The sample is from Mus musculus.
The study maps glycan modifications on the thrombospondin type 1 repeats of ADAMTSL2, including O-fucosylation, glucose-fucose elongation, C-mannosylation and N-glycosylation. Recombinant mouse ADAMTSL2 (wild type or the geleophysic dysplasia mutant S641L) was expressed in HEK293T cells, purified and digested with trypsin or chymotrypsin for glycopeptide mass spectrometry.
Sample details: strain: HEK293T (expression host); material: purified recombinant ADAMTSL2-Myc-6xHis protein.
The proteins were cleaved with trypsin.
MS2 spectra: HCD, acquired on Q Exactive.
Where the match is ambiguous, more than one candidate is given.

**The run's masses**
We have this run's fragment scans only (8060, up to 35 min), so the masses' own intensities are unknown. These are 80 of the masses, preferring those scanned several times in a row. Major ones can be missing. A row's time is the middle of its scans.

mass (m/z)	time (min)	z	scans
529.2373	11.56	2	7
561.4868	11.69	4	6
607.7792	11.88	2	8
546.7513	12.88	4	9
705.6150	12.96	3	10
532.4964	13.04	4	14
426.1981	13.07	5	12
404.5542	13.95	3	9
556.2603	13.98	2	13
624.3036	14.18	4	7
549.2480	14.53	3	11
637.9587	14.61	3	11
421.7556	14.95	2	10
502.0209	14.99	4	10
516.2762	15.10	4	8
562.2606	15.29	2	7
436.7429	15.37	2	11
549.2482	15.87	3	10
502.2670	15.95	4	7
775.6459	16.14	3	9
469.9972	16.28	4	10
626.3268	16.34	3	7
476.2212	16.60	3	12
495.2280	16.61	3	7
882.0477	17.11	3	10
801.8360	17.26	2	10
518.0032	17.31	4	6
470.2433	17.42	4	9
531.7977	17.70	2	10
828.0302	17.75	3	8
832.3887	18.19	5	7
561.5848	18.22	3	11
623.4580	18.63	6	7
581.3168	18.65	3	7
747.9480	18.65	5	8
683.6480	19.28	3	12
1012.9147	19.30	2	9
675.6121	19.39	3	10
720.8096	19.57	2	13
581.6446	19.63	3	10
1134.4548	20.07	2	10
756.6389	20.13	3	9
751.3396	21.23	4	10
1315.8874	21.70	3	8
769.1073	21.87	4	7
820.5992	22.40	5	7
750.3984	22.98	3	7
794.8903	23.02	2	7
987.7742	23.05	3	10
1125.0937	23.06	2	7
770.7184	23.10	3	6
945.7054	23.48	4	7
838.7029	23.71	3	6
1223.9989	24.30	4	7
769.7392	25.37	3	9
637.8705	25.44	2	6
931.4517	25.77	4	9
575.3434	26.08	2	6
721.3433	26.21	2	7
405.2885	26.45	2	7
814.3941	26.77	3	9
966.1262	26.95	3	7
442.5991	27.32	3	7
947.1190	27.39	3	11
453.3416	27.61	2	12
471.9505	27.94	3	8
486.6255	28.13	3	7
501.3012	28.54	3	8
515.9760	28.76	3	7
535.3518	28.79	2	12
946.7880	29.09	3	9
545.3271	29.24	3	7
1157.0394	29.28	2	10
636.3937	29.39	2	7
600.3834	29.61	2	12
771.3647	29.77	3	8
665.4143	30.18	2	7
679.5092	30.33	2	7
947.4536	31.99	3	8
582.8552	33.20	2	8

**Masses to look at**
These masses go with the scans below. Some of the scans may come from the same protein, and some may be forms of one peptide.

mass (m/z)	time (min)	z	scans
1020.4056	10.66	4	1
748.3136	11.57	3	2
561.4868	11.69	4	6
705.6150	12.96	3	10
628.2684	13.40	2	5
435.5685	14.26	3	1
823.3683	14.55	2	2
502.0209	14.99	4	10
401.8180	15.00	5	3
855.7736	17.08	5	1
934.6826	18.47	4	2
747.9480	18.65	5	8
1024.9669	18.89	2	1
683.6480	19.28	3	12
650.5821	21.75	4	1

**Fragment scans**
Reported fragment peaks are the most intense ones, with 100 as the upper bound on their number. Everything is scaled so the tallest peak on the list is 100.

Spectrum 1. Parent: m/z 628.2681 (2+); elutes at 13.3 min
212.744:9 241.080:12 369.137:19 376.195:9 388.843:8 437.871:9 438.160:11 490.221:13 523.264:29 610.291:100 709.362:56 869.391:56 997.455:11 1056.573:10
Assignment: EEQC(cam)VSFNSR
ID confidence: 0.99
Labelled peaks: 241.080 b2-H2O; 369.137 b3-H2O; 376.195 y3; 490.221 y8-H2O++; 523.264 y4; 610.291 y5; 709.362 y6; 869.391 y7; 997.455 y8

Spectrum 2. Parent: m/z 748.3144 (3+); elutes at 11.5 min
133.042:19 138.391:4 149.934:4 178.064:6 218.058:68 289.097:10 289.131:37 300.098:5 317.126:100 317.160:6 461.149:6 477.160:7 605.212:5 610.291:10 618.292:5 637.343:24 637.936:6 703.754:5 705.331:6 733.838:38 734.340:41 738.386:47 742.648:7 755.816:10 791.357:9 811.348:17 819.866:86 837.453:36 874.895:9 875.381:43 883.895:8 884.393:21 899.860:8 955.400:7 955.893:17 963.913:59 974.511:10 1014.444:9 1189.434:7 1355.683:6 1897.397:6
Assignment: C(cam)GVC(cam)QGDGSSC(cam)THVTGNYRK
ID confidence: 0.99
Labelled peaks: 133.042 a1; 218.058 b2; 289.097 internal C(cam)Q; 289.131 a3; 317.126 b3; 477.160 b4; 605.212 b5; 618.292 y10++; 637.343 y5; 703.754 b13++; 705.331 y12++; 733.838 y13++; 734.340 y13++ iso1; 738.386 y6; 742.648 p-NH3+++; 791.357 y14++; 811.348 y15-NH3++; 819.866 y15++; 837.453 y7; 874.895 y16-H2O++; 875.381 y16-NH3++; 883.895 y16++; 955.400 y17-NH3++; 963.913 y17++; 974.511 y8

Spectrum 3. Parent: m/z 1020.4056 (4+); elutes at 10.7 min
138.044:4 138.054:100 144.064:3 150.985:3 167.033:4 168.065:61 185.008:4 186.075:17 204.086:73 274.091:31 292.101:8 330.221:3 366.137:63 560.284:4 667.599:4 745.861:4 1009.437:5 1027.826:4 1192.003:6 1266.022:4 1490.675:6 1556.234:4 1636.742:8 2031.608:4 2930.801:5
Assignment: not identified

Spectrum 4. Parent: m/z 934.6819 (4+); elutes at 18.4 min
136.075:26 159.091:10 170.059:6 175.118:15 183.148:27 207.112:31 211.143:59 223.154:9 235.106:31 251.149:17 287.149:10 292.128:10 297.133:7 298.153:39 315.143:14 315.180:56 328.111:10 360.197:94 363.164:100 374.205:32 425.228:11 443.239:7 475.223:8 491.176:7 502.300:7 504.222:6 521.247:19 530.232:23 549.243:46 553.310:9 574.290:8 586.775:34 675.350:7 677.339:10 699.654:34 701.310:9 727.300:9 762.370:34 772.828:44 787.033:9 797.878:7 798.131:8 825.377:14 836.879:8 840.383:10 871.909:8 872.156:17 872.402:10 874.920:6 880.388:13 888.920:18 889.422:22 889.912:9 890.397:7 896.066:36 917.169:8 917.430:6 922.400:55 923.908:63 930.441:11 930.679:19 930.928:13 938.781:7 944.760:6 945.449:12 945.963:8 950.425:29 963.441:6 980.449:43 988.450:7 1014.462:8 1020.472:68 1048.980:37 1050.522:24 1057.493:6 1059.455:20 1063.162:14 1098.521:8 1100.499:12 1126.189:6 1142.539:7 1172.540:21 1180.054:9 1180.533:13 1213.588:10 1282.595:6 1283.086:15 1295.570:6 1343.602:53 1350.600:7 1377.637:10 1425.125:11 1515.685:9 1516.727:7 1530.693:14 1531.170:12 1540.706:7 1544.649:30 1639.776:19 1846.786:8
Assignment: AYQWKPLYPDDYVHISSKPC(cam)DLHC(cam)STVDGQR
ID confidence: 0.99
Labelled peaks: 136.075 imm(Y); 159.091 imm(W); 175.118 y1; 183.148 internal PL-CO; 207.112 a2; 211.143 internal PL; 223.154 internal HI-CO; 235.106 b2; 251.149 internal HI; 287.149 internal QW-CO; 292.128 internal YQ; 315.143 internal QW; 315.180 internal WK; 328.111 internal PDD; 360.197 y3; 363.164 b3; 374.205 internal PLY; 443.239 internal QWK; 475.223 y4; 491.176 internal YPDD; 502.300 internal KPLY; 521.247 a4; 530.232 y9++; 549.243 b4; 574.290 y5; 586.775 y10++; 677.339 b5; 699.654 y18+++; 701.310 internal PLYPDD; 727.300 internal PDDYVH; 762.370 y7; 772.828 y13++; 787.033 y20+++; 825.377 y21+++; 836.879 y14++; 880.388 y15++; 888.920 b14++; 889.422 b14++ iso1; 896.066 y23+++; 922.400 y8; 923.908 y16++; 938.781 b23+++; 945.449 b15++; 950.425 y24+++; 980.449 y17++; 1020.472 y26+++; 1048.980 y18++; 1050.522 b8; 1059.455 y9; 1063.162 y27+++; 1098.521 y19++; 1126.189 b28+++; 1172.540 y10; 1180.054 y20++; 1282.595 b21++; 1283.086 b21++ iso1; 1343.602 y23++; 1377.637 b11; 1425.125 y24++; 1540.706 b12; 1544.649 y13; 1639.776 b13; 1846.786 y16

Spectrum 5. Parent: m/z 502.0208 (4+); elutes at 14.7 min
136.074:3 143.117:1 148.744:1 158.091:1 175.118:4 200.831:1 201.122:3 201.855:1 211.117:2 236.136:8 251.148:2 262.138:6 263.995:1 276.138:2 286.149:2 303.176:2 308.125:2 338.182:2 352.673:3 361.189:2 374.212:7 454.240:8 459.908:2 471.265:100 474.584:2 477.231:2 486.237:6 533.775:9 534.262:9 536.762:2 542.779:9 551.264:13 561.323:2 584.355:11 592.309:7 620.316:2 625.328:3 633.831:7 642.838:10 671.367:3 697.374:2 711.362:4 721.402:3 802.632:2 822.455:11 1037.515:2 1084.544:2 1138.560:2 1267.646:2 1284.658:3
Assignment: KGNNHLGYSLVTHIPAGAR
ID confidence: 0.99
Labelled peaks: 136.074 imm(Y); 158.091 y1-NH3; 175.118 y1; 201.122 internal SL; 236.136 y5++; 251.148 internal HL; 276.138 b5++; 286.149 y3-NH3; 303.176 y3; 308.125 internal GYS; 338.182 internal VTH; 352.673 b7-NH3++; 361.189 b7++; 374.212 y4; 454.240 y5-NH3; 471.265 y5; 474.584 b13+++; 477.231 b9-H2O++; 486.237 b9++; 533.775 b10-H2O++; 534.262 b10-NH3++; 542.779 b10++; 551.264 b5; 561.323 y11++; 584.355 y6; 592.309 b11++; 633.831 b12-H2O++; 642.838 b12++; 671.367 y13++; 711.362 b13++; 721.402 y7; 822.455 y8; 1084.544 b10; 1267.646 b12-NH3; 1284.658 b12

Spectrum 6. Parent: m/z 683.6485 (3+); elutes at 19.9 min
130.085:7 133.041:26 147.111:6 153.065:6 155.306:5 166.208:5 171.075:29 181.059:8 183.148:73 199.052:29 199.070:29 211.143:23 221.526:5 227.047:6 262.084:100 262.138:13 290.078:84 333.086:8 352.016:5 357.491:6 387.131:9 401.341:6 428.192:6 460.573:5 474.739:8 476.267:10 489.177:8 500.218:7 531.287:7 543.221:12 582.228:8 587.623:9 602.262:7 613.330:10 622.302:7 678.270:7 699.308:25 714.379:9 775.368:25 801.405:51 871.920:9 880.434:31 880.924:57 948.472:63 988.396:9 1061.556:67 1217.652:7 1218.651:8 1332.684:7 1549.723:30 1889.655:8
Assignment: C(cam)EPIGC(cam)DGVLFSTHTLDK
ID confidence: 0.99
Labelled peaks: 130.085 y1-NH3; 133.041 a1; 147.111 y1; 183.148 internal PI-CO; 211.143 internal PI; 262.084 a2; 262.138 y2; 290.078 b2; 333.086 internal GC(cam)D; 387.131 b3; 428.192 internal PIGC(cam); 474.739 y8++; 476.267 y4; 500.218 b4; 531.287 y9++; 543.221 internal PIGC(cam)D; 613.330 y5; 714.379 y6; 775.368 y14++; 801.405 y7; 871.920 y16-NH3++; 880.434 y16++; 948.472 y8; 988.396 b9; 1061.556 y9; 1217.652 y11; 1218.651 y11 iso1; 1332.684 y12; 1549.723 y14

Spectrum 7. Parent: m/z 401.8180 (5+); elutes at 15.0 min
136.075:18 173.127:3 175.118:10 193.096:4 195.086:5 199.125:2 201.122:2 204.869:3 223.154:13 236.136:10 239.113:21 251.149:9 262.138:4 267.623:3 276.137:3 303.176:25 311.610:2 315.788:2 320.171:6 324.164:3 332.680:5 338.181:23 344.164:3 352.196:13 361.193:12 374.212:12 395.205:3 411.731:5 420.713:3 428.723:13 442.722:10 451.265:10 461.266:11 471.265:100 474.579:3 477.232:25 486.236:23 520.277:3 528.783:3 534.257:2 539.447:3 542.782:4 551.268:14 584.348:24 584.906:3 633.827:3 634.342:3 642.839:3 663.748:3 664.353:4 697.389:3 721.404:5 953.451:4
Same neutral mass as scan 5, in a different charge state and at about the same time. Shared peaks include that scan's b13+++, y1, y3, y4, y5, y5++, y6 and y7.
Assignment: KGNNHLGYSLVTHIPAGAR
ID confidence: 0.99
Labelled peaks: 136.075 imm(Y); 173.127 internal SL-CO; 175.118 y1; 201.122 internal SL; 223.154 internal HL-CO; 236.136 y5++; 239.113 internal TH; 251.149 internal HL; 267.623 b5-NH3++; 276.137 b5++; 303.176 y3; 320.171 internal VTH-H2O; 324.164 b6-NH3++; 332.680 b6++; 338.181 internal VTH; 352.196 internal THI; 361.193 b7++; 374.212 y4; 395.205 b11+++; 411.731 y8++; 442.722 b8++; 451.265 internal LVTH; 461.266 y9++; 471.265 y5; 474.579 b13+++; 477.232 b9-H2O++; 486.236 b9++; 534.257 b10-NH3++; 542.782 b10++; 551.268 b5; 584.348 y6; 633.827 b12-H2O++; 634.342 y12-NH3++; 642.839 b12++; 664.353 b6; 721.404 y7; 953.451 b9-H2O

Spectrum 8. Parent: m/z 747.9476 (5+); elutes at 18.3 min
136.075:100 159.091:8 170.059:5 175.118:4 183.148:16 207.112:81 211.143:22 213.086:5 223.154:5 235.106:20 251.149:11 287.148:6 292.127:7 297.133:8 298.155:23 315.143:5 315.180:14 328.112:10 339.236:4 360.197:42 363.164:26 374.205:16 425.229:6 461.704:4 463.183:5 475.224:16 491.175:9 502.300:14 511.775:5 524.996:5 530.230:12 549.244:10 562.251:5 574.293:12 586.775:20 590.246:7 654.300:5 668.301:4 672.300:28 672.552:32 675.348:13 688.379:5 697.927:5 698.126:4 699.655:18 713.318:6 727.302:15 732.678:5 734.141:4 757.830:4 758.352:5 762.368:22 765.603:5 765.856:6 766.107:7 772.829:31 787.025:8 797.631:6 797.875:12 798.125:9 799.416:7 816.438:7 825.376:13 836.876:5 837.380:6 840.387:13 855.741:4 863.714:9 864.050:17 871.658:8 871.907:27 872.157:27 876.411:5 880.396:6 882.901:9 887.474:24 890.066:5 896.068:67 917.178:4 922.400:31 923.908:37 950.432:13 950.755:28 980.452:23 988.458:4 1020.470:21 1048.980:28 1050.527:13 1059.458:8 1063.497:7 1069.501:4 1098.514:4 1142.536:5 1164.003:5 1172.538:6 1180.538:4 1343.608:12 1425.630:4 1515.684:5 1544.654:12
Same neutral mass as scan 4, in a different charge state and at about the same time. Recurring here: that scan's y18+++, y19++, y20+++, y21+++, y23++, y23+++, y24+++ and y26+++.
Assignment: AYQWKPLYPDDYVHISSKPC(cam)DLHC(cam)STVDGQR
ID confidence: 0.99
Labelled peaks: 136.075 imm(Y); 159.091 imm(W); 175.118 y1; 183.148 internal PL-CO; 207.112 a2; 211.143 internal PL; 213.086 internal PD; 223.154 internal HI-CO; 235.106 b2; 251.149 internal HI; 287.148 internal QW-CO; 292.127 internal YQ; 315.143 internal QW; 315.180 internal WK; 328.112 internal PDD; 339.236 internal KPL; 360.197 y3; 363.164 b3; 374.205 internal PLY; 461.704 y8++; 475.224 y4; 491.175 internal YPDD; 502.300 internal KPLY; 530.230 y9++; 549.244 b4; 574.293 y5; 586.775 y10++; 590.246 internal PDDYV; 699.655 y18+++; 727.302 internal PDDYVH; 732.678 y19+++; 762.368 y7; 772.829 y13++; 787.025 y20+++; 825.376 y21+++; 836.876 y14++; 837.380 y14++ iso1; 863.714 y22+++; 864.050 y22+++ iso1; 880.396 y15++; 887.474 b7; 896.068 y23+++; 922.400 y8; 923.908 y16++; 950.432 y24+++; 980.452 y17++; 1020.470 y26+++; 1048.980 y18++; 1050.527 b8; 1059.458 y9; 1098.514 y19++; 1172.538 y10; 1343.608 y23++; 1544.654 y13

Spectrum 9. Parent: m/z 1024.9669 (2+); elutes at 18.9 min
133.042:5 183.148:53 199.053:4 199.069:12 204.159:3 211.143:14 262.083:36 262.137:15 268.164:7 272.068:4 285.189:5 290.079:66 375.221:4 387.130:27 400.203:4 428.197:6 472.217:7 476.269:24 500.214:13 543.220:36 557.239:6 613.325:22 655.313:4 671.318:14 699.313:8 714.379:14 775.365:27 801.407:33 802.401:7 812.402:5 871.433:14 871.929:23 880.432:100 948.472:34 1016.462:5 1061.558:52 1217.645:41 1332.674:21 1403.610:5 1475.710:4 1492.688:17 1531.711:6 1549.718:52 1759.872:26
Same neutral mass as scan 6, in a different charge state. The peaks in common include scan 6's y7, y8, y9, y11, y12, y14, y14++ and y16++.
Assignment: C(cam)EPIGC(cam)DGVLFSTHTLDK
ID confidence: 0.99
Labelled peaks: 133.042 a1; 183.148 internal PI-CO; 211.143 internal PI; 262.083 a2; 262.137 y2; 268.164 internal PIG; 272.068 b2-H2O; 290.079 b2; 375.221 y3; 387.130 b3; 472.217 a4; 476.269 y4; 500.214 b4; 543.220 internal PIGC(cam)D; 557.239 b5; 613.325 y5; 714.379 y6; 775.365 y14++; 801.407 y7; 871.433 y16-H2O++; 871.929 y16-NH3++; 880.432 y16++; 948.472 y8; 1016.462 p-NH3++; 1061.558 y9; 1217.645 y11; 1332.674 y12; 1492.688 y13; 1531.711 y14-H2O; 1549.718 y14; 1759.872 y16

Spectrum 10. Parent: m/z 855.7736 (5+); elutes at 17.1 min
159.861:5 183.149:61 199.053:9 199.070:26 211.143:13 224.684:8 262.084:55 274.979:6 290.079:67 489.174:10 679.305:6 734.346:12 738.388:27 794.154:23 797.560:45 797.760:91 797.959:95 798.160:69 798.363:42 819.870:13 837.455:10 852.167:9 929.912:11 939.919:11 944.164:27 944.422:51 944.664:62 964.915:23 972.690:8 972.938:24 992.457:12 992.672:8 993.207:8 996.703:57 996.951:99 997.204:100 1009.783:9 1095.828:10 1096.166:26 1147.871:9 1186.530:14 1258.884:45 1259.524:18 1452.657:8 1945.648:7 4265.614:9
Assignment: C(cam)EPIGC(cam)DGVLFSTHTLDKC(cam)GVC(cam)QGDGSSC(cam)THVTGNYRK isolated at M+2
ID confidence: 0.55
Labelled peaks: 262.084 a2; 290.079 b2; 738.388 y6; 797.560 y36^5; 797.760 y36^5 iso1; 797.959 y36^5 iso2; 798.160 y36^5 iso3; 819.870 y15++; 837.455 y7; 1095.828 y29+++; 1096.166 y29+++ iso1; 1147.871 y31+++

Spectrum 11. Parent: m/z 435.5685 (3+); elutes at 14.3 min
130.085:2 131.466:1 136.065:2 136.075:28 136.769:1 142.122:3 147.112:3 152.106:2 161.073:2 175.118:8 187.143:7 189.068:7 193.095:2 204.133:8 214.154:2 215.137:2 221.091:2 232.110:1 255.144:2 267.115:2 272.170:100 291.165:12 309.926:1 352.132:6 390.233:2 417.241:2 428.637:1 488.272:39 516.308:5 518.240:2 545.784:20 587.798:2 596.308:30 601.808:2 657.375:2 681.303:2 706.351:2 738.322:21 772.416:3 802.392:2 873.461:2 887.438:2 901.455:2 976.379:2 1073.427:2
Assignment: LTDLRGVC(cam)VSGK
ID confidence: 0.99
Labelled peaks: 130.085 y1-NH3; 147.112 y1; 187.143 a2; 204.133 y2; 215.137 b2; 291.165 y3; 390.233 y4; 488.272 y9++; 545.784 y10++; 587.798 y11-NH3++; 596.308 y11++; 706.351 y7
Apparently also in the isolation window: MGYMDPR, 2+, precursor 435.18. Ions: 175.118 y1; 189.068 b2; 272.170 y2; 352.132 b3; 518.240 y4; 681.303 y5; 738.322 y6

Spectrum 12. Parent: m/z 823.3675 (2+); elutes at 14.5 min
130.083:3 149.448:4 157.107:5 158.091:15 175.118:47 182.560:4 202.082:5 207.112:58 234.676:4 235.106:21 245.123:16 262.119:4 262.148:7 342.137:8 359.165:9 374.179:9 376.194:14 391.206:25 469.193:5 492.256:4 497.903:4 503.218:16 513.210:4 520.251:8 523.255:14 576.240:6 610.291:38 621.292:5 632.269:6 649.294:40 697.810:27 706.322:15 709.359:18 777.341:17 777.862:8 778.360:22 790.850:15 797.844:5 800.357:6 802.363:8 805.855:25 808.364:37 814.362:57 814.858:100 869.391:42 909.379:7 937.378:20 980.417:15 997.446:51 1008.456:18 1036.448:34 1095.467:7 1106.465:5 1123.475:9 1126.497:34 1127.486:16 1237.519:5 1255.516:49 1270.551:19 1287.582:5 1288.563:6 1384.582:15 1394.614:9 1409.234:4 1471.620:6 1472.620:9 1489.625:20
Relative to scan 1, this peptide measures about 390.20 Da heavier. The peaks in common include scan 1's y3, y4, y5, y6, y7 and y8.
Assignment: SFREEQC(cam)VSFNSR
ID confidence: 0.99
Labelled peaks: 157.107 y1-H2O; 158.091 y1-NH3; 175.118 y1; 202.082 internal NS; 207.112 a2; 235.106 b2; 245.123 y2-NH3; 262.119 internal FN; 262.148 y2; 359.165 y3-NH3; 374.179 b3-NH3; 376.194 y3; 391.206 b3; 469.193 b7++; 492.256 a4; 503.218 b4-NH3; 520.251 b4; 523.255 y4; 610.291 y5; 621.292 a5; 632.269 b5-NH3; 649.294 b5; 697.810 y11-NH3++; 706.322 y11++; 709.359 y6; 777.341 b6; 814.362 p-H2O++; 814.858 p-NH3++; 869.391 y7; 909.379 a7; 937.378 b7; 980.417 y8-NH3; 997.446 y8; 1008.456 a8; 1036.448 b8; 1106.465 b9-NH3; 1123.475 b9; 1126.497 y9; 1237.519 y10-H2O; 1255.516 y10; 1270.551 b10; 1384.582 b11; 1394.614 y11-NH3; 1471.620 b12; 1472.620 b12 iso1

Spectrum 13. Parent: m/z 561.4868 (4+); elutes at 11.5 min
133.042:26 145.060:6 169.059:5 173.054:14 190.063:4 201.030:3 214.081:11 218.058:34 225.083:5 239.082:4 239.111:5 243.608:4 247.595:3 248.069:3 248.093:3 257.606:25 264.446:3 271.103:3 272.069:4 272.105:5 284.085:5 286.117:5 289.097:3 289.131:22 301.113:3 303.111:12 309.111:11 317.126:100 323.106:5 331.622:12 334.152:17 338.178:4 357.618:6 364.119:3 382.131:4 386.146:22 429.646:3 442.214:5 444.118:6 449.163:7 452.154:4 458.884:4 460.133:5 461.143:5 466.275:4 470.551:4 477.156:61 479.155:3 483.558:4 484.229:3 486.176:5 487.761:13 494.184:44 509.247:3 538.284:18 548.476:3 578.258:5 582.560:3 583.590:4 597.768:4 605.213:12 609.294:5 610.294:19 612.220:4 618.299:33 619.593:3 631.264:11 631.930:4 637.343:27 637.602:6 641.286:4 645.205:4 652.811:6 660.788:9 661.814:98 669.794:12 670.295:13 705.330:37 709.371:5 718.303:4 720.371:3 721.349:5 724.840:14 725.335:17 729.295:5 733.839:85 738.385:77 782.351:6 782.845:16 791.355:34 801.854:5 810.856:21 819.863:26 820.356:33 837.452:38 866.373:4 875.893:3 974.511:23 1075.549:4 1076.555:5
Same neutral mass as scan 2, at another charge and at about the same time. Shared peaks include scan 2's y6, y7, y8, y10++, y12++, y13++, y14++ and y15++.
Assignment: C(cam)GVC(cam)QGDGSSC(cam)THVTGNYRK
ID confidence: 0.99
Labelled peaks: 133.042 a1; 145.060 internal GS; 173.054 internal GD; 190.063 a2; 218.058 b2; 239.111 internal TH; 248.069 internal SC(cam); 289.097 internal C(cam)Q; 289.131 a3; 301.113 internal QGD; 317.126 b3; 338.178 internal THV; 449.163 a4; 461.143 internal C(cam)QGD; 466.275 y3; 470.551 y12+++; 477.156 b4; 486.176 internal SC(cam)TH; 487.761 y8++; 538.284 y9++; 605.213 b5; 609.294 y10-H2O++; 618.299 y10++; 637.343 y5; 645.205 b6-NH3; 652.811 y11-H2O++; 661.814 y11++; 705.330 y12++; 720.371 y6-H2O; 724.840 y13-H2O++; 725.335 y13-H2O++ iso1; 733.839 y13++; 738.385 y6; 782.351 y14-H2O++; 782.845 y14-NH3++; 791.355 y14++; 810.856 y15-H2O++; 819.863 y15++; 837.452 y7; 974.511 y8; 1075.549 y9; 1076.555 y9 iso1

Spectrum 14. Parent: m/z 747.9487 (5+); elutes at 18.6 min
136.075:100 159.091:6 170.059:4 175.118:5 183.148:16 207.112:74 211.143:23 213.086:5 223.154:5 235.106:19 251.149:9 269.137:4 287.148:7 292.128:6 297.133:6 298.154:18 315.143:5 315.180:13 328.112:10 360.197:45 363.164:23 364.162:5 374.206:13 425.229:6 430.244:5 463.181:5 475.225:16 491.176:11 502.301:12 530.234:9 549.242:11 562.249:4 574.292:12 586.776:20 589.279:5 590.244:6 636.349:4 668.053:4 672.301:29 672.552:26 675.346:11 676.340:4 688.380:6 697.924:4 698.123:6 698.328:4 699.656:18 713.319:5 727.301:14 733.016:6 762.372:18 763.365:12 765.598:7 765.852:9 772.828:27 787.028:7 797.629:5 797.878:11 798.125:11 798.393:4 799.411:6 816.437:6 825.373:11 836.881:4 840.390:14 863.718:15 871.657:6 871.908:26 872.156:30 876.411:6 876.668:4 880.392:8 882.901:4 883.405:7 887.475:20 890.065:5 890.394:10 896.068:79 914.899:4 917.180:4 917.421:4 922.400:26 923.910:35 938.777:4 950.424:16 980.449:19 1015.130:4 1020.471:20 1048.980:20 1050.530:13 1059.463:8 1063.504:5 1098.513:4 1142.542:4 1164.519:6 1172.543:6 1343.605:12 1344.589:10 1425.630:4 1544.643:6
Same precursor as scan 8 and at about the same time. Recurring here: scan 8's y19++, y20+++, y21+++, y22+++, y23++, y23+++, y24+++ and y26+++.
Assignment: AYQWKPLYPDDYVHISSKPC(cam)DLHC(cam)STVDGQR
ID confidence: 0.99
Labelled peaks: 136.075 imm(Y); 159.091 imm(W); 175.118 y1; 183.148 internal PL-CO; 207.112 a2; 211.143 internal PL; 213.086 internal PD; 223.154 internal HI-CO; 235.106 b2; 251.149 internal HI; 287.148 internal QW-CO; 292.128 internal YQ; 315.143 internal QW; 315.180 internal WK; 328.112 internal PDD; 360.197 y3; 363.164 b3; 374.206 internal PLY; 475.225 y4; 491.176 internal YPDD; 502.301 internal KPLY; 530.234 y9++; 549.242 b4; 574.292 y5; 586.776 y10++; 590.244 internal PDDYV; 675.346 y6; 699.656 y18+++; 727.301 internal PDDYVH; 762.372 y7; 772.828 y13++; 787.028 y20+++; 825.373 y21+++; 836.881 y14++; 863.718 y22+++; 880.392 y15++; 887.475 b7; 896.068 y23+++; 914.899 y16-H2O++; 922.400 y8; 923.910 y16++; 938.777 b23+++; 950.424 y24+++; 980.449 y17++; 1020.471 y26+++; 1048.980 y18++; 1050.530 b8; 1059.463 y9; 1098.513 y19++; 1172.543 y10; 1343.605 y23++; 1544.643 y13

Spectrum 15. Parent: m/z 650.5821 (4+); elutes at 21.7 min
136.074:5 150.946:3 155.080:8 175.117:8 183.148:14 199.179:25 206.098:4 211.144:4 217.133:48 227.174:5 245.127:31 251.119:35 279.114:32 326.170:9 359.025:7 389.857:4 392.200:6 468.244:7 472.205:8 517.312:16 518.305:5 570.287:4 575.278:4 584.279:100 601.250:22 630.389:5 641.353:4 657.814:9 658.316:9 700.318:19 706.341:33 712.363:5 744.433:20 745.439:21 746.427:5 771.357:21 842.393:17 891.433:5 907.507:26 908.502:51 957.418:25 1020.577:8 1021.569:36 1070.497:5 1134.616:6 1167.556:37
Assignment: DIATLKQHLNNMEAQLASQSTQR isolated at M+2
ID confidence: 0.60
Labelled peaks: 175.117 y1; 706.341 y6; 1020.577 b9; 1134.616 b10

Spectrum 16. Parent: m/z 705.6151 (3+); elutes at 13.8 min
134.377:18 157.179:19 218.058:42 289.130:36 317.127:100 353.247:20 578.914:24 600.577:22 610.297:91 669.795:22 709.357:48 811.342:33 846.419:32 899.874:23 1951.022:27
Compared with scan 13, this peptide measures about 128.09 Da lighter. The peaks in common include scan 13's b2 and b3. Shifted by that mass, divided by the ion's charge: scan 13's y6 to 610.297 (y5 here), y7 to 709.357 (y6 here), y8 to 846.419 (y7 here), y13++ to 669.795 (y12++ here).
Assignment: C(cam)GVC(cam)QGDGSSC(cam)THVTGNYR
ID confidence: 0.90
Labelled peaks: 218.058 b2; 289.130 a3; 317.127 b3; 610.297 y5; 669.795 y12++; 709.357 y6; 811.342 y15-NH3++; 846.419 y7; 899.874 y16++

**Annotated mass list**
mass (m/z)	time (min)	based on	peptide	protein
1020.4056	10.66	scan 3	unassigned	-
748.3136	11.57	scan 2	C(cam)GVC(cam)QGDGSSC(cam)THVTGNYRK	Adamtsl2
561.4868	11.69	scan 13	C(cam)GVC(cam)QGDGSSC(cam)THVTGNYRK	Adamtsl2
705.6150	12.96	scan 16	C(cam)GVC(cam)QGDGSSC(cam)THVTGNYR	Adamtsl2
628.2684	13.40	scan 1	EEQC(cam)VSFNSR	Adamtsl2
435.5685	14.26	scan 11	LTDLRGVC(cam)VSGK	Adamtsl2
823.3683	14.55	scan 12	SFREEQC(cam)VSFNSR	Adamtsl2
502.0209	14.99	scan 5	KGNNHLGYSLVTHIPAGAR	Adamtsl2
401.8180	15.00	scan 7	KGNNHLGYSLVTHIPAGAR	Adamtsl2
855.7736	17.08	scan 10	C(cam)EPIGC(cam)DGVLFSTHTLDKC(cam)GVC(cam)QGDGSSC(cam)THVTGNYRK isolated at M+2 (uncertain)	Adamtsl2, if the peptide is right
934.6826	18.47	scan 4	AYQWKPLYPDDYVHISSKPC(cam)DLHC(cam)STVDGQR	Adamtsl2
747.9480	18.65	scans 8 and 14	AYQWKPLYPDDYVHISSKPC(cam)DLHC(cam)STVDGQR	Adamtsl2
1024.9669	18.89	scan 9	C(cam)EPIGC(cam)DGVLFSTHTLDK	Adamtsl2
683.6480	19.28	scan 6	C(cam)EPIGC(cam)DGVLFSTHTLDK	Adamtsl2
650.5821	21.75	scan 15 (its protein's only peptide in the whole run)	DIATLKQHLNNMEAQLASQSTQR isolated at M+2 (uncertain)	Tpr, if the peptide is right (rests on one peptide)

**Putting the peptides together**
- Scans 1, 2, 4, 5, 6, 7, 8, 9, 11, 12, 13, 14 and 16: 8 peptides of ADAMTS-like protein 2 (Adamtsl2, Q7TSK7). These scans cover residues 111-123, 129-159 and 173-240 of its 957 residues. Scan 10 may belong here too.